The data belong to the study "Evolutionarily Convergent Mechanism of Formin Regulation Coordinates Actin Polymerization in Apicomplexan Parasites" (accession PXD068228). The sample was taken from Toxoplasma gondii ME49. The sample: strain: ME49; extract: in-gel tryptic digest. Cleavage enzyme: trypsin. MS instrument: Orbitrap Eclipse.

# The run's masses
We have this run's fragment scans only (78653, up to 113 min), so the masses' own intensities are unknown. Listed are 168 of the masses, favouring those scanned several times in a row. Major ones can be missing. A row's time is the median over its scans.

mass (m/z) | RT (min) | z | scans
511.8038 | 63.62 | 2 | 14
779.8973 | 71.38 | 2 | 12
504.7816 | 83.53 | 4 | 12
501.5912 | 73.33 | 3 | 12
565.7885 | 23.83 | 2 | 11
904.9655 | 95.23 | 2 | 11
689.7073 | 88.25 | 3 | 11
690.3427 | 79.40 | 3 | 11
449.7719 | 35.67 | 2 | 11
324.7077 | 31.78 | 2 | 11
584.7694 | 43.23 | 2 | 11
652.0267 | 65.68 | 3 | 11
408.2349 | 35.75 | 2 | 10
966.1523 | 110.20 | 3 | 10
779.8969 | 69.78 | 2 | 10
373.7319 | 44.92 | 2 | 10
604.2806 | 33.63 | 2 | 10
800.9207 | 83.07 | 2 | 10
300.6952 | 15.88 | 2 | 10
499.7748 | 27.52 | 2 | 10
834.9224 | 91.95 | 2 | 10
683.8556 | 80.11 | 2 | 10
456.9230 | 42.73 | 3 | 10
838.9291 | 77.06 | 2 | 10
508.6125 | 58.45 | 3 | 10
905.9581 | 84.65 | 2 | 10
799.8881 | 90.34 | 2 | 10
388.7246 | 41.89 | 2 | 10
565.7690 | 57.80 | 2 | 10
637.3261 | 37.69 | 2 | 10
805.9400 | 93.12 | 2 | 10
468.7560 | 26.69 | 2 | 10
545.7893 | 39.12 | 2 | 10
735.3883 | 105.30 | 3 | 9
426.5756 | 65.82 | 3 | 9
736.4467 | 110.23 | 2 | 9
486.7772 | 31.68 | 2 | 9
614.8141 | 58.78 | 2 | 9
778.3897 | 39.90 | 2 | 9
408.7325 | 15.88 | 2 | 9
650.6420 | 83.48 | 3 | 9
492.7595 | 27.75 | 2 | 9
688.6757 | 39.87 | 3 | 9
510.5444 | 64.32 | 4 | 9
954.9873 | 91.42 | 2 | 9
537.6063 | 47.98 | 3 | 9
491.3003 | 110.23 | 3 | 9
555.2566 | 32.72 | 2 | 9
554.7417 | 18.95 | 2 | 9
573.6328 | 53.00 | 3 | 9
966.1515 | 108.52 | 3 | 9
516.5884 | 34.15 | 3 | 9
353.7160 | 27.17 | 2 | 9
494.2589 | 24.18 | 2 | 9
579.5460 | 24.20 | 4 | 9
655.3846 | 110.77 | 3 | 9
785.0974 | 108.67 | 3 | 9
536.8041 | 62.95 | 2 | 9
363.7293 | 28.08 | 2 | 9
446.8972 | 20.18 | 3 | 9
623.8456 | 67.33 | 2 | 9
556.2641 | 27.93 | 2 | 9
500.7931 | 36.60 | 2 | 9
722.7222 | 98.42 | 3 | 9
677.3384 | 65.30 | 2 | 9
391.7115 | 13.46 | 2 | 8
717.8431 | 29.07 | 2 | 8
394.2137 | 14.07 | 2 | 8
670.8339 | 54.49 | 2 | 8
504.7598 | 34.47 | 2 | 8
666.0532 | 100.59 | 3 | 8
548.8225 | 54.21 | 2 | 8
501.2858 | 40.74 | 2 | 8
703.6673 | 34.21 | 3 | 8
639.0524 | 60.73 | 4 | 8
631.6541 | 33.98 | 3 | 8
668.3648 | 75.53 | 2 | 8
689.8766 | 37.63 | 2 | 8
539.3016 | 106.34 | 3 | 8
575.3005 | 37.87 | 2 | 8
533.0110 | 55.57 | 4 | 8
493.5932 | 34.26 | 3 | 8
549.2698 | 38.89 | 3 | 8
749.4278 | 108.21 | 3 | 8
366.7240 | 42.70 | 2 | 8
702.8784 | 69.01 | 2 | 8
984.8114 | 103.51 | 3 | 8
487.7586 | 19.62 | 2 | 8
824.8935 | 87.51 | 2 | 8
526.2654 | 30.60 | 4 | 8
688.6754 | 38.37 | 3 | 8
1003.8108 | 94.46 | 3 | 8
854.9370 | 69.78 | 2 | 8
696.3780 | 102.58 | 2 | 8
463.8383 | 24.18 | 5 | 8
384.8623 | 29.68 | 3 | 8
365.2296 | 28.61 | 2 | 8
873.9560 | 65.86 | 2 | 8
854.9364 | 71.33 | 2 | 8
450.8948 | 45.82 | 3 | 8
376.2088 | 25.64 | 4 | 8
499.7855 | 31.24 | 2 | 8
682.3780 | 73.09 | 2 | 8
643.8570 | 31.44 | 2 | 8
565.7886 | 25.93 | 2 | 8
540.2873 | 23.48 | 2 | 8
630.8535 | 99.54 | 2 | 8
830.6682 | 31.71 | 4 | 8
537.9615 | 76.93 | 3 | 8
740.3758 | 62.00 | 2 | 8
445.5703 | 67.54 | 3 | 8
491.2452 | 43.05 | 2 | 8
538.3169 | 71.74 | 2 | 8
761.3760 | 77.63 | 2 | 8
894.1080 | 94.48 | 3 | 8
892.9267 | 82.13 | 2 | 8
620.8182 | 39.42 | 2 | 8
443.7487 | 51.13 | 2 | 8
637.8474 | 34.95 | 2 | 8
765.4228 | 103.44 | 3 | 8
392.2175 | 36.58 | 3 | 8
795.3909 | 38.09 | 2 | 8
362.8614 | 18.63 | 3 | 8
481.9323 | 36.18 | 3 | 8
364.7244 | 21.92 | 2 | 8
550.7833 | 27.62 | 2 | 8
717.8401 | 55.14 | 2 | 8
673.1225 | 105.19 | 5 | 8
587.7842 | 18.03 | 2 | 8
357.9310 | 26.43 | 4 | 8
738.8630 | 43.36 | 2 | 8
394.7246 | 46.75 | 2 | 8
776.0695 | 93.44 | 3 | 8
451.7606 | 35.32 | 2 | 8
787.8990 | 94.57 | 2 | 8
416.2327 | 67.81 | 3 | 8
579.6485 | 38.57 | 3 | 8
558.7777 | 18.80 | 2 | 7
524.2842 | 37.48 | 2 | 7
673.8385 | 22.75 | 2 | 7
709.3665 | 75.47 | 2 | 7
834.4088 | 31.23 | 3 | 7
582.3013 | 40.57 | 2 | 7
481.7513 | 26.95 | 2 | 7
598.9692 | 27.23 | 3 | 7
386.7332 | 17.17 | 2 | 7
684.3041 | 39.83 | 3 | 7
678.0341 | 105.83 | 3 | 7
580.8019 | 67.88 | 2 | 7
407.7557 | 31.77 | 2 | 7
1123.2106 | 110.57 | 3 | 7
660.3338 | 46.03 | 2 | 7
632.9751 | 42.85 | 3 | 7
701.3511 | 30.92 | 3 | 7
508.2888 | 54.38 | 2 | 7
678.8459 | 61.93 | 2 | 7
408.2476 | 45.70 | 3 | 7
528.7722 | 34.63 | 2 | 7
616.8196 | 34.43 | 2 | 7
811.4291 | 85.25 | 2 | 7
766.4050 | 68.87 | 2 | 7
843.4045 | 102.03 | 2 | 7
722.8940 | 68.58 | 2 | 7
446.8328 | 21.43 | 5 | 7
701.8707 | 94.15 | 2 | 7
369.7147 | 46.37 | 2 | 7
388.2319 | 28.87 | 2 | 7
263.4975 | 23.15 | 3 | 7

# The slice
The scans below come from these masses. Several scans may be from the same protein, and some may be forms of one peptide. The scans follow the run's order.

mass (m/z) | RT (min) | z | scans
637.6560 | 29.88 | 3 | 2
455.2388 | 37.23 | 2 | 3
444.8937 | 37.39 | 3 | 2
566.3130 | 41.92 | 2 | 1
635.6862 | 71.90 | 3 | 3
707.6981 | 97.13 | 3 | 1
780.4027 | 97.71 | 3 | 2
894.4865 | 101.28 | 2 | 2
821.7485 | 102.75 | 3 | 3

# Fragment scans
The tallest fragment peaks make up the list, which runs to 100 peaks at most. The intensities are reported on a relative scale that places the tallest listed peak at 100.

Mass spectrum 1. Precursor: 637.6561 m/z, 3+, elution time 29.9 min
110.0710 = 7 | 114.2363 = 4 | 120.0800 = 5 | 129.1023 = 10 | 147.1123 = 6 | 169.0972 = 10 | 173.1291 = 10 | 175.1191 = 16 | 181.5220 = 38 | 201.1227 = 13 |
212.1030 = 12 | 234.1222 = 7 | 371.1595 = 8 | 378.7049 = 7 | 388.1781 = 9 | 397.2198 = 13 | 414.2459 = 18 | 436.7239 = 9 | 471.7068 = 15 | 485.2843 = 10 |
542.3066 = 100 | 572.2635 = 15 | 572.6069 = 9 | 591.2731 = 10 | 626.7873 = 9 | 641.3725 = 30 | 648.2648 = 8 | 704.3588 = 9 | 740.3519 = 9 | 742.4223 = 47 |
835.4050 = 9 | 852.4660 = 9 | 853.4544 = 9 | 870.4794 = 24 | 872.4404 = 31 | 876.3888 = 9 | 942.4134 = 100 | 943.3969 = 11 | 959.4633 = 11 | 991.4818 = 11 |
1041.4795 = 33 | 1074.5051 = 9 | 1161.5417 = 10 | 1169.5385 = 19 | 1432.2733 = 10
Best match: AC(cam)RPSPASDVQTVGAPAAR
Assignment confidence: high
Marked peaks:
175.1191	y1
414.2459	y4
485.2843	y5
542.3066	y6
641.3725	y7
742.4223	y8
870.4794	y9
388.1781	b3
572.2635	b5
740.3519	b7
942.4134	b9
471.7068	b9++
1041.4795	b10
1169.5385	b11
397.2198	y4-NH3
852.4660	y9-H2O
853.4544	y9-NH3
626.7873	b12-H2O++
169.0972	PA internal
173.1291	TV-CO internal
201.1227	TV internal
371.1595	PASD internal

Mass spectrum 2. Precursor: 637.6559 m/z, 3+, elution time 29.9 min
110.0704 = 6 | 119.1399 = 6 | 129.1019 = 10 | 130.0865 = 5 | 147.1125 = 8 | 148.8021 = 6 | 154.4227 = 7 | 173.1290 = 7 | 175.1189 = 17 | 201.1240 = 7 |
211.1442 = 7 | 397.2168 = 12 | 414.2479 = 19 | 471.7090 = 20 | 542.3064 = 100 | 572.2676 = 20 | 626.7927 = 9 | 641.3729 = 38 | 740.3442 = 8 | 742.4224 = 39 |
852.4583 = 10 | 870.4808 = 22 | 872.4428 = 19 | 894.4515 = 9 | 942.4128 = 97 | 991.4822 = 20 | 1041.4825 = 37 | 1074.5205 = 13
Same precursor as scan 1 and at about the same time. The peaks in common include that scan's b9++, b10, y1, y4, y6, y7, y8 and y9.
Best match: AC(cam)RPSPASDVQTVGAPAAR
Assignment confidence: high
Marked peaks:
175.1189	y1
414.2479	y4
542.3064	y6
641.3729	y7
742.4224	y8
870.4808	y9
572.2676	b5
740.3442	b7
942.4128	b9
471.7090	b9++
1041.4825	b10
397.2168	y4-NH3
626.7927	b12-H2O++
173.1290	TV-CO internal
201.1240	TV internal

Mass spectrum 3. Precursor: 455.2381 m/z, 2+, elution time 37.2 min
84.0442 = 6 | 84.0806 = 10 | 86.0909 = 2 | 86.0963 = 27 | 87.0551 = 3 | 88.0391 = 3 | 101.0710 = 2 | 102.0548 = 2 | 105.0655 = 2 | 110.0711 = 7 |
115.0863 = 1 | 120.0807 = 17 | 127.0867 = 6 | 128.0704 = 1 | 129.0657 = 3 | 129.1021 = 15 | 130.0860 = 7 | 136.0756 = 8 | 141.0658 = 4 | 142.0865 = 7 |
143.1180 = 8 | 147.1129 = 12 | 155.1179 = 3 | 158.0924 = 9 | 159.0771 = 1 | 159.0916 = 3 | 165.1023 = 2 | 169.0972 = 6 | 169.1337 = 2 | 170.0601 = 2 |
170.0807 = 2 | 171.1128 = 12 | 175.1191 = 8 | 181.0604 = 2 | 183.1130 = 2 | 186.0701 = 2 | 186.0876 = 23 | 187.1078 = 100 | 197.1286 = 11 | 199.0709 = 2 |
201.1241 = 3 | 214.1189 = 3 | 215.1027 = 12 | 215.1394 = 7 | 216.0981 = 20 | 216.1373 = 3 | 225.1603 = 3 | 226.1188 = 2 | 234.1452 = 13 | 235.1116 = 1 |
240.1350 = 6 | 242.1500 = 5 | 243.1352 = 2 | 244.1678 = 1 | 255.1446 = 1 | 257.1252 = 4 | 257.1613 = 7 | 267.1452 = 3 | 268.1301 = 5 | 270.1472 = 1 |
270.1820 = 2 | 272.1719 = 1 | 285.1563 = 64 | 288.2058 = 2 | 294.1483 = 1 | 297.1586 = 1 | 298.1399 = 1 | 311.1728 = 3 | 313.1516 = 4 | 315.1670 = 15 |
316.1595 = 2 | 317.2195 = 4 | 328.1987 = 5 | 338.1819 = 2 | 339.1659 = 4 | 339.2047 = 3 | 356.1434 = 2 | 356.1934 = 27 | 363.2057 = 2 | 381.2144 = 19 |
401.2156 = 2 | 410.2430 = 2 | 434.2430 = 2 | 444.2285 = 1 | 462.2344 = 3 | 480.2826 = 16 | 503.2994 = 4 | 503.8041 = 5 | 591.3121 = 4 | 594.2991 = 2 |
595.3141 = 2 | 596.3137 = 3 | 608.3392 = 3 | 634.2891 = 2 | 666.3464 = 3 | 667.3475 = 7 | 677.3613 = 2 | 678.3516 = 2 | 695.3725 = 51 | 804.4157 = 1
Best match: DVSQVFSK
Assignment confidence: high
Marked peaks:
147.1129	y1
234.1452	y2
381.2144	y3
480.2826	y4
608.3392	y5
695.3725	y6
215.1027	b2
129.1021	y1-H2O
130.0860	y1-NH3
216.1373	y2-H2O
363.2057	y3-H2O
591.3121	y5-NH3
677.3613	y6-H2O
678.3516	y6-NH3
88.0391	a1
187.1078	a2
297.1586	VSQ-H2O internal
315.1670	VSQ internal
462.2344	SQVF internal
84.0442	immonium Q-NH3
84.0806	immonium K-NH3
101.0710	immonium Q
120.0807	immonium F

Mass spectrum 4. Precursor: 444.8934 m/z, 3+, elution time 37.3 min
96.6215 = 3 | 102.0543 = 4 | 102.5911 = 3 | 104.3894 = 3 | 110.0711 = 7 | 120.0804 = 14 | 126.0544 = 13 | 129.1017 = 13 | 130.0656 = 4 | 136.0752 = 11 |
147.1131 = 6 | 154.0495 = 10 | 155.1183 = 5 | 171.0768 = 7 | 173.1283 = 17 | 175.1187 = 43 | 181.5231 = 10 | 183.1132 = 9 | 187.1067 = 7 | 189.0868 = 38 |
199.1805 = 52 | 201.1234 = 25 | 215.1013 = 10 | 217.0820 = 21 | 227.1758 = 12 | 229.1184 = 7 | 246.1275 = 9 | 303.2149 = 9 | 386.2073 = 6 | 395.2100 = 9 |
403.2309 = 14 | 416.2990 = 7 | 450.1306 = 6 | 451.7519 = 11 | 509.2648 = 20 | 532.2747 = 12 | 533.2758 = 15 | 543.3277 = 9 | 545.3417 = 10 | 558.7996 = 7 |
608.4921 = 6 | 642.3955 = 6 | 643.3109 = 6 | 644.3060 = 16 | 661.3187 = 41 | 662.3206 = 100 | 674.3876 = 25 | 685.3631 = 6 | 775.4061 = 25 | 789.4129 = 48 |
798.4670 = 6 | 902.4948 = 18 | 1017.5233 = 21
Best match: SEVDLDEEIKR
Assignment confidence: high
Marked peaks:
175.1187	y1
303.2149	y2
416.2990	y3
545.3417	y4
674.3876	y5
789.4129	y6
395.2100	y6++
902.4948	y7
451.7519	y7++
1017.5233	y8
509.2648	y8++
558.7996	y9++
217.0820	b2
386.2073	y6-H2O++
189.0868	a2
102.0543	immonium E

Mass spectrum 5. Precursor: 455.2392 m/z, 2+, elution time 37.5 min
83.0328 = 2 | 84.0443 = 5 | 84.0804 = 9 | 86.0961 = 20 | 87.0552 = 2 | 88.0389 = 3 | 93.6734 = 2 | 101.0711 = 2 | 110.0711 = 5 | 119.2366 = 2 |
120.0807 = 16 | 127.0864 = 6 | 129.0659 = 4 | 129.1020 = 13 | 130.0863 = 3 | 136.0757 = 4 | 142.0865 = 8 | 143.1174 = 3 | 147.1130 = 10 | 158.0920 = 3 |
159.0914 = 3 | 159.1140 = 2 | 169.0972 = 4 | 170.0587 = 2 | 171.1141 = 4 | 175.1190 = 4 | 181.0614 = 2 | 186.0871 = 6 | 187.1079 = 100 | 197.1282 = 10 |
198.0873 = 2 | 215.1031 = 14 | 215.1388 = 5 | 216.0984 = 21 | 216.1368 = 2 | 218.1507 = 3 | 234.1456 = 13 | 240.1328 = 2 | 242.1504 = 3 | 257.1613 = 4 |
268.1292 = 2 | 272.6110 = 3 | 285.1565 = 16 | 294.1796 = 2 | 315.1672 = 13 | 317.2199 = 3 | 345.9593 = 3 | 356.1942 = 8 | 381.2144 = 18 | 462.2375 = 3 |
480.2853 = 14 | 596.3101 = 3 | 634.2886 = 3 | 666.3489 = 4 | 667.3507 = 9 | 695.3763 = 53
The same precursor as scan 3 and at about the same time. Shared peaks include that scan's b2, y1, y2, y3, y4 and y6.
Best match: DVSQVFSK
Assignment confidence: high
Marked peaks:
147.1130	y1
234.1456	y2
381.2144	y3
480.2853	y4
695.3763	y6
215.1031	b2
129.1020	y1-H2O
130.0863	y1-NH3
216.1368	y2-H2O
88.0389	a1
187.1079	a2
198.0873	SQ-H2O internal
216.0984	SQ internal
315.1672	VSQ internal
462.2375	SQVF internal
84.0443	immonium Q-NH3
84.0804	immonium K-NH3
101.0711	immonium Q
120.0807	immonium F

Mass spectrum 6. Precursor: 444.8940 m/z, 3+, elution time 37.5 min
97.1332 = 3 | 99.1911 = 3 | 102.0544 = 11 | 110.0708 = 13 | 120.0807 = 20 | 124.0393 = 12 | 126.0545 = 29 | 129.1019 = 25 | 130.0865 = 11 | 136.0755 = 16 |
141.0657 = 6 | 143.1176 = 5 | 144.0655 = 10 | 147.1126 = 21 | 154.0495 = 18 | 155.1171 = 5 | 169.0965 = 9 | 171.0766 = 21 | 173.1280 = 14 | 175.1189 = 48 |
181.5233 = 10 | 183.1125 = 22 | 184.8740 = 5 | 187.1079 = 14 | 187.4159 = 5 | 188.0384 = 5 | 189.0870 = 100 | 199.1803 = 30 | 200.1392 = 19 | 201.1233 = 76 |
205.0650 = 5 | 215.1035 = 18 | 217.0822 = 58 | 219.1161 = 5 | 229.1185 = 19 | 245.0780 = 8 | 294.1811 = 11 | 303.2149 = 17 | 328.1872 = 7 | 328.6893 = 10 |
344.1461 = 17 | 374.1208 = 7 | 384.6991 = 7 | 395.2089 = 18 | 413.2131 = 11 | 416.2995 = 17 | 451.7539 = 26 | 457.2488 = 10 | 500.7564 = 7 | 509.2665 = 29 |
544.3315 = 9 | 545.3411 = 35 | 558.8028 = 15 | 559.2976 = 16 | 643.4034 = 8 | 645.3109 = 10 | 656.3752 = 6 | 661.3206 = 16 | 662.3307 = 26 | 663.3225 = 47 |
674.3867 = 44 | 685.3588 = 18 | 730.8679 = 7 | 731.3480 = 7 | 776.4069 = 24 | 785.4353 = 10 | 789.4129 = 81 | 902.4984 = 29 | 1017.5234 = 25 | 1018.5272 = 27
The same precursor as scan 4 and at about the same time. Shared peaks include that scan's y5, y6, y6++, y7, y7++, y8, y8++ and y9++.
Best match: SEVDLDEEIKR
Assignment confidence: high
Marked peaks:
175.1189	y1
303.2149	y2
416.2995	y3
545.3411	y4
674.3867	y5
789.4129	y6
395.2089	y6++
902.4984	y7
451.7539	y7++
1017.5234	y8
509.2665	y8++
558.8028	y9++
217.0822	b2
200.1392	y3-NH3++
656.3752	y5-H2O
328.6893	y5-H2O++
500.7564	y8-NH3++
189.0870	a2
187.1079	VD-CO internal
201.1233	EV-CO internal
215.1035	VD internal
229.1185	EV internal
245.0780	DE internal
328.1872	VDL internal
344.1461	EVD internal
374.1208	DEE internal
102.0544	immonium E
1018.5272	y8 13C

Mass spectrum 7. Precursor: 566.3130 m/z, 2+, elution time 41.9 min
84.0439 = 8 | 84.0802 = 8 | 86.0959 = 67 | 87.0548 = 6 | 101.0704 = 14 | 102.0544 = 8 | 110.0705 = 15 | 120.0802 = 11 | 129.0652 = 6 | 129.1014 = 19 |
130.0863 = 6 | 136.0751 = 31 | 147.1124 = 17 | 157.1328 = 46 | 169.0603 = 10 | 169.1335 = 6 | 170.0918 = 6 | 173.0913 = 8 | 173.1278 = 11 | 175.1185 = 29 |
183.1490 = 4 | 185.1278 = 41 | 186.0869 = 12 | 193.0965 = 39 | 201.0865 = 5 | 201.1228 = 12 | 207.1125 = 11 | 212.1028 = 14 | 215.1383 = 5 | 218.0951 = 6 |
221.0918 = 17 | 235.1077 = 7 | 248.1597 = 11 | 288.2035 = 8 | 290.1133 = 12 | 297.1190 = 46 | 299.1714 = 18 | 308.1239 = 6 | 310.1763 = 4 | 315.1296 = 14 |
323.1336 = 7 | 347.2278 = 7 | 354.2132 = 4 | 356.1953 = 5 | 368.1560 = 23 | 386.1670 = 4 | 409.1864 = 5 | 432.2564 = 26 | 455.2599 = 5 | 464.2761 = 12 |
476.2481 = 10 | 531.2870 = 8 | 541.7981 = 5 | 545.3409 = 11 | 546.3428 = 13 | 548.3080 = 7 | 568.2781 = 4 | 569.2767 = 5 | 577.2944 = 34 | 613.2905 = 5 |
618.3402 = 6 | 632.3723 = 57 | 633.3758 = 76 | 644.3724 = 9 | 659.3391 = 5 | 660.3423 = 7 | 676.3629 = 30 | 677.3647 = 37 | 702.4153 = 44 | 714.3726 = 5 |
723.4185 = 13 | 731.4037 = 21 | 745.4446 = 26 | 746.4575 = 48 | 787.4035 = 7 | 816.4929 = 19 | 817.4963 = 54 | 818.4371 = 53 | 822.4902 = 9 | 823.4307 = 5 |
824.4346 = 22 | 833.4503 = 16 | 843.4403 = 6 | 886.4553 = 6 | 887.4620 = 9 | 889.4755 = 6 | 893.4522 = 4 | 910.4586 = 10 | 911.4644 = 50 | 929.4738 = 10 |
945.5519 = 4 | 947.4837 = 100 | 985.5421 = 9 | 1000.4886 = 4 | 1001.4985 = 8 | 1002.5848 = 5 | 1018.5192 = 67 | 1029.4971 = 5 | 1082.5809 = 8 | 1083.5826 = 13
Best match: LANMGNALVTK
Assignment confidence: high
Marked peaks:
147.1124	y1
248.1597	y2
347.2278	y3
702.4153	y7
833.4503	y8
947.4837	y9
1018.5192	y10
185.1278	b2
299.1714	b3
129.1014	y1-H2O
130.0863	y1-NH3
929.4738	y9-H2O
1001.4985	y10-NH3
157.1328	a2
84.0802	immonium K-NH3
86.0959	immonium L/I
87.0548	immonium N
Probable co-eluting peptide: IAESSLNELR (2+), giving y1 175.1185, y2 288.2035, y4 531.2870, y5 644.3724, y6 731.4037, y7 818.4371

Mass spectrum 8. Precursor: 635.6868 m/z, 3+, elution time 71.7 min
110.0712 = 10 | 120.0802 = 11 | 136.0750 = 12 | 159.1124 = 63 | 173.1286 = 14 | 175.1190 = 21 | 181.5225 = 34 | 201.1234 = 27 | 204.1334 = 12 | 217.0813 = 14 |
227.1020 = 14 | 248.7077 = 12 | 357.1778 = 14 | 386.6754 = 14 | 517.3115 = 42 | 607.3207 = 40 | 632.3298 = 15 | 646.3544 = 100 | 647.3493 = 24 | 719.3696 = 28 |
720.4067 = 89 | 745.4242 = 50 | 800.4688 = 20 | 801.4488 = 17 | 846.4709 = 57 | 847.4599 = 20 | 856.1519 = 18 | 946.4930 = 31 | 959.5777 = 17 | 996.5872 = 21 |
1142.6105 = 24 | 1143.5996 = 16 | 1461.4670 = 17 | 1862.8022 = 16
Best match: LVEHQLPELTVETLQR
Assignment confidence: high
Marked peaks:
175.1190	y1
517.3115	y4
646.3544	y5
745.4242	y6
846.4709	y7
607.3207	b5
720.4067	b6
1143.5996	b10-NH3
173.1286	TV-CO internal
201.1234	TV internal
227.1020	PE internal
110.0712	immonium H

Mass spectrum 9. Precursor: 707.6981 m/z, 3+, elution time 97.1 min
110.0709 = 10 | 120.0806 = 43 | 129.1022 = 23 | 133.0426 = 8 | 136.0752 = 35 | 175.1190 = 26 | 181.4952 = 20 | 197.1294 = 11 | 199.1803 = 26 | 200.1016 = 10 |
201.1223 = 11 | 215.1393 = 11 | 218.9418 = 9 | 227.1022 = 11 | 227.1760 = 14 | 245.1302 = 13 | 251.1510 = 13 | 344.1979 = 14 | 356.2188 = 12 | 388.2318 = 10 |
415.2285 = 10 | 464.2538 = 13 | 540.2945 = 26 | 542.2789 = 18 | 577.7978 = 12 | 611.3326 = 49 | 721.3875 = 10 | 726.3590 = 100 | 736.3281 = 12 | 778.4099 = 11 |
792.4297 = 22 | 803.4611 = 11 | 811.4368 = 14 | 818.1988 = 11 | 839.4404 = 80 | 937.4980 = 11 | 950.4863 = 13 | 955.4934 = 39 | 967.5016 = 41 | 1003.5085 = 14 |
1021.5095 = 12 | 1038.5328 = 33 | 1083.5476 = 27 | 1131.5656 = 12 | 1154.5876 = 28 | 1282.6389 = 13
Best match: LLELHDAYQAQIDAFFAR
Assignment confidence: high
Marked peaks:
175.1190	y1
540.2945	y4
611.3326	y5
726.3590	y6
839.4404	y7
967.5016	y8
1038.5328	y9
227.1760	b2
356.2188	b3
721.3875	b6
792.4297	b7
955.4934	b8
1083.5476	b9
542.2789	b9++
1154.5876	b10
577.7978	b10++
1282.6389	b11
1021.5095	y9-NH3
199.1803	a2
200.1016	QA internal
251.1510	LH internal
110.0709	immonium H
120.0806	immonium F
136.0752	immonium Y

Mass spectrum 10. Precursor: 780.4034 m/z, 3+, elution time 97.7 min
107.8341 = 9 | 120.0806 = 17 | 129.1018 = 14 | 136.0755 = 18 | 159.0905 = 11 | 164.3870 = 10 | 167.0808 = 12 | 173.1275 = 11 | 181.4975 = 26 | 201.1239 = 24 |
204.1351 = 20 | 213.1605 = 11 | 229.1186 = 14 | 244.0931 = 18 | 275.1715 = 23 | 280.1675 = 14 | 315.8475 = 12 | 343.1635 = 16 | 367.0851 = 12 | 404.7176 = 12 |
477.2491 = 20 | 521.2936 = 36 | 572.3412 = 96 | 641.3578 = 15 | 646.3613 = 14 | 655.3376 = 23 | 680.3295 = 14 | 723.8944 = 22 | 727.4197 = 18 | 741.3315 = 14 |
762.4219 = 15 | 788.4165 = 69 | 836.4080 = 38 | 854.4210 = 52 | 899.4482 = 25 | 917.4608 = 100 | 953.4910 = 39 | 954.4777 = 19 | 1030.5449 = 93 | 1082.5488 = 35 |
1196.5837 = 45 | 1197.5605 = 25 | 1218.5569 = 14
Best match: GVSHC(cam)LSIVENLLESEPSLAGK
Assignment confidence: high
Marked peaks:
204.1351	y2
275.1715	y3
572.3412	y6
788.4165	y8
917.4608	y9
1030.5449	y10
741.3315	b7
854.4210	b8
953.4910	b9
477.2491	b9++
1196.5837	b11
655.3376	b12++
899.4482	y9-H2O
836.4080	b8-H2O
129.1018	a2
173.1275	LS-CO internal
201.1239	LS internal
213.1605	IV internal
229.1186	VE internal
244.0931	EN internal
343.1635	VEN internal

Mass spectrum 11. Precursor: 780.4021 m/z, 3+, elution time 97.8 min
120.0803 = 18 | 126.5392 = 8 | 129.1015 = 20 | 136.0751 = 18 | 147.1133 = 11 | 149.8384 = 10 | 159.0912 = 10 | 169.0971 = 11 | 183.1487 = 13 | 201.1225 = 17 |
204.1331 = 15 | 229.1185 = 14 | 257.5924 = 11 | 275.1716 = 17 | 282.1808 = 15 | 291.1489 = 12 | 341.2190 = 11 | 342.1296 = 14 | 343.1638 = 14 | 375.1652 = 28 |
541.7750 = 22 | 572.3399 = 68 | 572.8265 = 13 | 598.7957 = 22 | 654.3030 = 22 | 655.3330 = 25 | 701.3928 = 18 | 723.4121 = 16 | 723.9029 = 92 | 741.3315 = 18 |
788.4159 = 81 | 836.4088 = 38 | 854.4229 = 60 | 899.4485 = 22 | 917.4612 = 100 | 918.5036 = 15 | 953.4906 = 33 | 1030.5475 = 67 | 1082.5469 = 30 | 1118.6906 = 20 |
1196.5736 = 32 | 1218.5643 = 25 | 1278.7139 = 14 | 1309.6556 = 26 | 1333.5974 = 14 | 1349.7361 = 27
Same precursor as scan 10 and at about the same time. The peaks in common include scan 10's b11, b12++, y2, y3, y6, y8, y9 and y10.
Best match: GVSHC(cam)LSIVENLLESEPSLAGK
Assignment confidence: high
Marked peaks:
147.1133	y1
204.1331	y2
275.1716	y3
572.3399	y6
701.3928	y7
788.4159	y8
917.4612	y9
1030.5475	y10
654.3030	b6
741.3315	b7
854.4229	b8
953.4906	b9
1082.5469	b10
541.7750	b10++
1196.5736	b11
598.7957	b11++
1309.6556	b12
655.3330	b12++
899.4485	y9-H2O
836.4088	b8-H2O
129.1015	a2
201.1225	LS internal
229.1185	VE internal
341.2190	NLL internal
343.1638	VEN internal

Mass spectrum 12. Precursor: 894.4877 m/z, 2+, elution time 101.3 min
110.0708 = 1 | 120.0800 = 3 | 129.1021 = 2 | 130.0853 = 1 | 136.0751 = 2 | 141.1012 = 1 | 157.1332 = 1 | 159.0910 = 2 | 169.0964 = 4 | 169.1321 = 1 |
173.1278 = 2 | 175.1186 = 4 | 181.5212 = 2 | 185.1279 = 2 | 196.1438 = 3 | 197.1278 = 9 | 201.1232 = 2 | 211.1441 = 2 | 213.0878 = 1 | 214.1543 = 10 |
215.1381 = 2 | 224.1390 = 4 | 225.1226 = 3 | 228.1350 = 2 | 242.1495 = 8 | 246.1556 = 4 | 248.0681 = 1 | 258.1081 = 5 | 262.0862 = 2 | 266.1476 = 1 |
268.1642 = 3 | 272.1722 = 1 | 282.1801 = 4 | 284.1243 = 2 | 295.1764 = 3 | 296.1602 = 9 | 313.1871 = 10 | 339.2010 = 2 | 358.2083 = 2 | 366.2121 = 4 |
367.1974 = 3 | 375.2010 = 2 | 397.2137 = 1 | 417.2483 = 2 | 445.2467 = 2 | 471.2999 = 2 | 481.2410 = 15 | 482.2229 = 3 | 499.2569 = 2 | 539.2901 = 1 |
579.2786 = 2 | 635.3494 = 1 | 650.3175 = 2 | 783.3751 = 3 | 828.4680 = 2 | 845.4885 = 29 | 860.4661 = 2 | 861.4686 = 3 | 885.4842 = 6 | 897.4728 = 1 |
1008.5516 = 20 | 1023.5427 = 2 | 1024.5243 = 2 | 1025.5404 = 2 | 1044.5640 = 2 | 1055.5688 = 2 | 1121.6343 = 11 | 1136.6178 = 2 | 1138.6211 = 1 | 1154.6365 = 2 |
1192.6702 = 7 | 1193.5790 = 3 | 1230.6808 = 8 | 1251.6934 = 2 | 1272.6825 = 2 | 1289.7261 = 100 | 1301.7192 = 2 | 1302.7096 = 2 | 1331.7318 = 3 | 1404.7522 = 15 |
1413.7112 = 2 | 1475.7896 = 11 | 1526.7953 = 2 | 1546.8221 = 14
Best match: QLAADPALYPLFIEAR
Assignment confidence: high
Marked peaks:
175.1186	y1
246.1556	y2
375.2010	y3
635.3494	y5
845.4885	y7
1008.5516	y8
1121.6343	y9
1192.6702	y10
1289.7261	y11
1404.7522	y12
1475.7896	y13
1546.8221	y14
242.1495	b2
313.1871	b3
499.2569	b5
828.4680	y7-NH3
224.1390	b2-H2O
225.1226	b2-NH3
295.1764	b3-H2O
296.1602	b3-NH3
366.2121	b4-H2O
367.1974	b4-NH3
481.2410	b5-H2O
482.2229	b5-NH3
579.2786	b6-NH3
650.3175	b7-NH3
214.1543	a2
885.4842	precursor-H2O++
141.1012	PA-CO internal
157.1332	LA-CO internal
169.0964	PA internal
185.1279	LA internal
211.1441	PL internal
213.0878	DP internal
258.1081	AAD internal
282.1801	PAL internal
284.1243	ADP internal
445.2467	PALY internal
471.2999	PLFI internal
120.0800	immonium F
136.0751	immonium Y

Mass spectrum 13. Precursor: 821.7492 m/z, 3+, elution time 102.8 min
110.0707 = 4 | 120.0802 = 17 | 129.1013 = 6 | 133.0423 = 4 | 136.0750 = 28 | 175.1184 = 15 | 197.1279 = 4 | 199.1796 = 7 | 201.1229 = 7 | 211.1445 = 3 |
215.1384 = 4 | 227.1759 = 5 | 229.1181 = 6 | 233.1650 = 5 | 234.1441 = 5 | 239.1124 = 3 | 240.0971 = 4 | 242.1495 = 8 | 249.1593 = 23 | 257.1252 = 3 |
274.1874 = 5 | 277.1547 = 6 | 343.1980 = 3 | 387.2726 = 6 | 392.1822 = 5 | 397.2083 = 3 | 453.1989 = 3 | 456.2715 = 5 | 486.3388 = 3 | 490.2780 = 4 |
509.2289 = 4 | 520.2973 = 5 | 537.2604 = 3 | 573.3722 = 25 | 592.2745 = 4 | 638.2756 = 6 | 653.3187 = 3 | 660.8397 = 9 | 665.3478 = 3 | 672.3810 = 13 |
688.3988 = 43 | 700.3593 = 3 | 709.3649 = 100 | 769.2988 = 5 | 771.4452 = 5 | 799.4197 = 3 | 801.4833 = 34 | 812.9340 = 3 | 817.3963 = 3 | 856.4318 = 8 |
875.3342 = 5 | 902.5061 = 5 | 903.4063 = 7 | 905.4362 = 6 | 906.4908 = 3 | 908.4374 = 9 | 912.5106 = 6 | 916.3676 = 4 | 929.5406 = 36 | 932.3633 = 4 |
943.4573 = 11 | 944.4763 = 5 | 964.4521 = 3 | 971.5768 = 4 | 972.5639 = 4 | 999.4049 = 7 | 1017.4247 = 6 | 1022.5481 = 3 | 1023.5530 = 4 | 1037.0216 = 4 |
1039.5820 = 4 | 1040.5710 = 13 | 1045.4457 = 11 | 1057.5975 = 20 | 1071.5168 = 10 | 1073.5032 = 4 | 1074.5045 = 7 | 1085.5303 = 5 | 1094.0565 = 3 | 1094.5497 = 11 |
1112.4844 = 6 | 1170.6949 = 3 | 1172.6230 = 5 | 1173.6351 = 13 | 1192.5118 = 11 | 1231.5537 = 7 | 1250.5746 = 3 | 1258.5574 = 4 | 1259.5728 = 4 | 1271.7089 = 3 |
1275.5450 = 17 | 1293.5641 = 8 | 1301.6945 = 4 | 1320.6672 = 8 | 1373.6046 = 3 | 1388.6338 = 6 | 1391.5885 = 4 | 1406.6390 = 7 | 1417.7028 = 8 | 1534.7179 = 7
Best match: YLDAC(cam)DHGLFTLQQIDSVIVR
Assignment confidence: high
Marked peaks:
175.1184	y1
274.1874	y2
387.2726	y3
486.3388	y4
573.3722	y5
688.3988	y6
801.4833	y7
929.5406	y8
1057.5975	y9
1170.6949	y10
1094.0565	y19++
277.1547	b2
392.1822	b3
875.3342	b7
932.3633	b8
1045.4457	b9
1192.5118	b10
1293.5641	b11
1406.6390	b12
1534.7179	b13
912.5106	y8-NH3
456.2715	y8-H2O++
1039.5820	y9-H2O
1040.5710	y9-NH3
520.2973	y9-H2O++
1085.5303	y19-NH3++
1275.5450	b11-H2O
638.2756	b11-H2O++
1388.6338	b12-H2O
249.1593	a2
197.1279	TL-H2O internal
201.1229	LD-CO internal
215.1384	TL internal
229.1181	LD internal
242.1495	LQ internal
257.1252	QQ internal
343.1980	TLQ internal
110.0707	immonium H
120.0802	immonium F
133.0423	immonium C(cam)
136.0750	immonium Y

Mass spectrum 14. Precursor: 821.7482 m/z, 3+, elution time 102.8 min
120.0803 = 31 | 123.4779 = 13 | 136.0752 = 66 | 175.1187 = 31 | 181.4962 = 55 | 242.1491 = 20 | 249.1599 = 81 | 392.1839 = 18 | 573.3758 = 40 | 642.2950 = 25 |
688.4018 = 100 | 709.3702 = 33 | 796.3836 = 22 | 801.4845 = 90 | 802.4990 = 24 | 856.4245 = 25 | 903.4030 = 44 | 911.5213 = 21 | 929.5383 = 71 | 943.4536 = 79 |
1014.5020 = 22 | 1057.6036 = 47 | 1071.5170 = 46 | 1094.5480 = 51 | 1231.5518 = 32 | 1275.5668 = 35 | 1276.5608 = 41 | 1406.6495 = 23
Same precursor as scan 13 and at about the same time. The peaks in common include that scan's b3, b12, y1, y5, y6, y7, y8 and y9.
Best match: YLDAC(cam)DHGLFTLQQIDSVIVR
Assignment confidence: fairly high
Marked peaks:
175.1187	y1
573.3758	y5
688.4018	y6
801.4845	y7
929.5383	y8
1057.6036	y9
392.1839	b3
1406.6495	b12
1275.5668	b11-H2O
249.1599	a2
242.1491	LQ internal
120.0803	immonium F
136.0752	immonium Y
1276.5608	b11-H2O 13C

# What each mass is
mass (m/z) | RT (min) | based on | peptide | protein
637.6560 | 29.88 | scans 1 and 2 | AC(cam)RPSPASDVQTVGAPAAR | Transporter, major facilitator family protein (S8F381)
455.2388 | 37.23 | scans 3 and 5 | DVSQVFSK | Transporter, major facilitator family protein (S8F381)
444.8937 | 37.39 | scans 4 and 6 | SEVDLDEEIKR | Beta-catenin family protein 1, putative (A0A125YM78)
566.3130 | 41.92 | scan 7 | LANMGNALVTK | Beta-catenin family protein 1, putative (A0A125YM78)
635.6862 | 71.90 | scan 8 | LVEHQLPELTVETLQR | Beta-catenin family protein 1, putative (A0A125YM78)
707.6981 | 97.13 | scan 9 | LLELHDAYQAQIDAFFAR | Beta-catenin family protein 1, putative (A0A125YM78)
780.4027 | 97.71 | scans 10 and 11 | GVSHC(cam)LSIVENLLESEPSLAGK | Beta-catenin family protein 1, putative (A0A125YM78)
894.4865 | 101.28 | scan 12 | QLAADPALYPLFIEAR | Beta-catenin family protein 1, putative (A0A125YM78)
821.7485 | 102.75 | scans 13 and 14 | YLDAC(cam)DHGLFTLQQIDSVIVR | Beta-catenin family protein 1, putative (A0A125YM78)

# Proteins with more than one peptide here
- Scans 1, 2, 3 and 5: 2 peptides of Transporter, major facilitator family protein (TGME49_229150, S8F381). These scans cover residues 28-46 and 831-838 of its 847 residues.
- Scans 4, 6, 7, 8, 9, 10, 11, 12, 13 and 14: 7 peptides of Beta-catenin family protein 1, putative (TGME49_239930, A0A125YM78). These scans cover residues 107-117, 120-135, 181-196, 208-229, 445-462 and 487-518 of its 635 residues.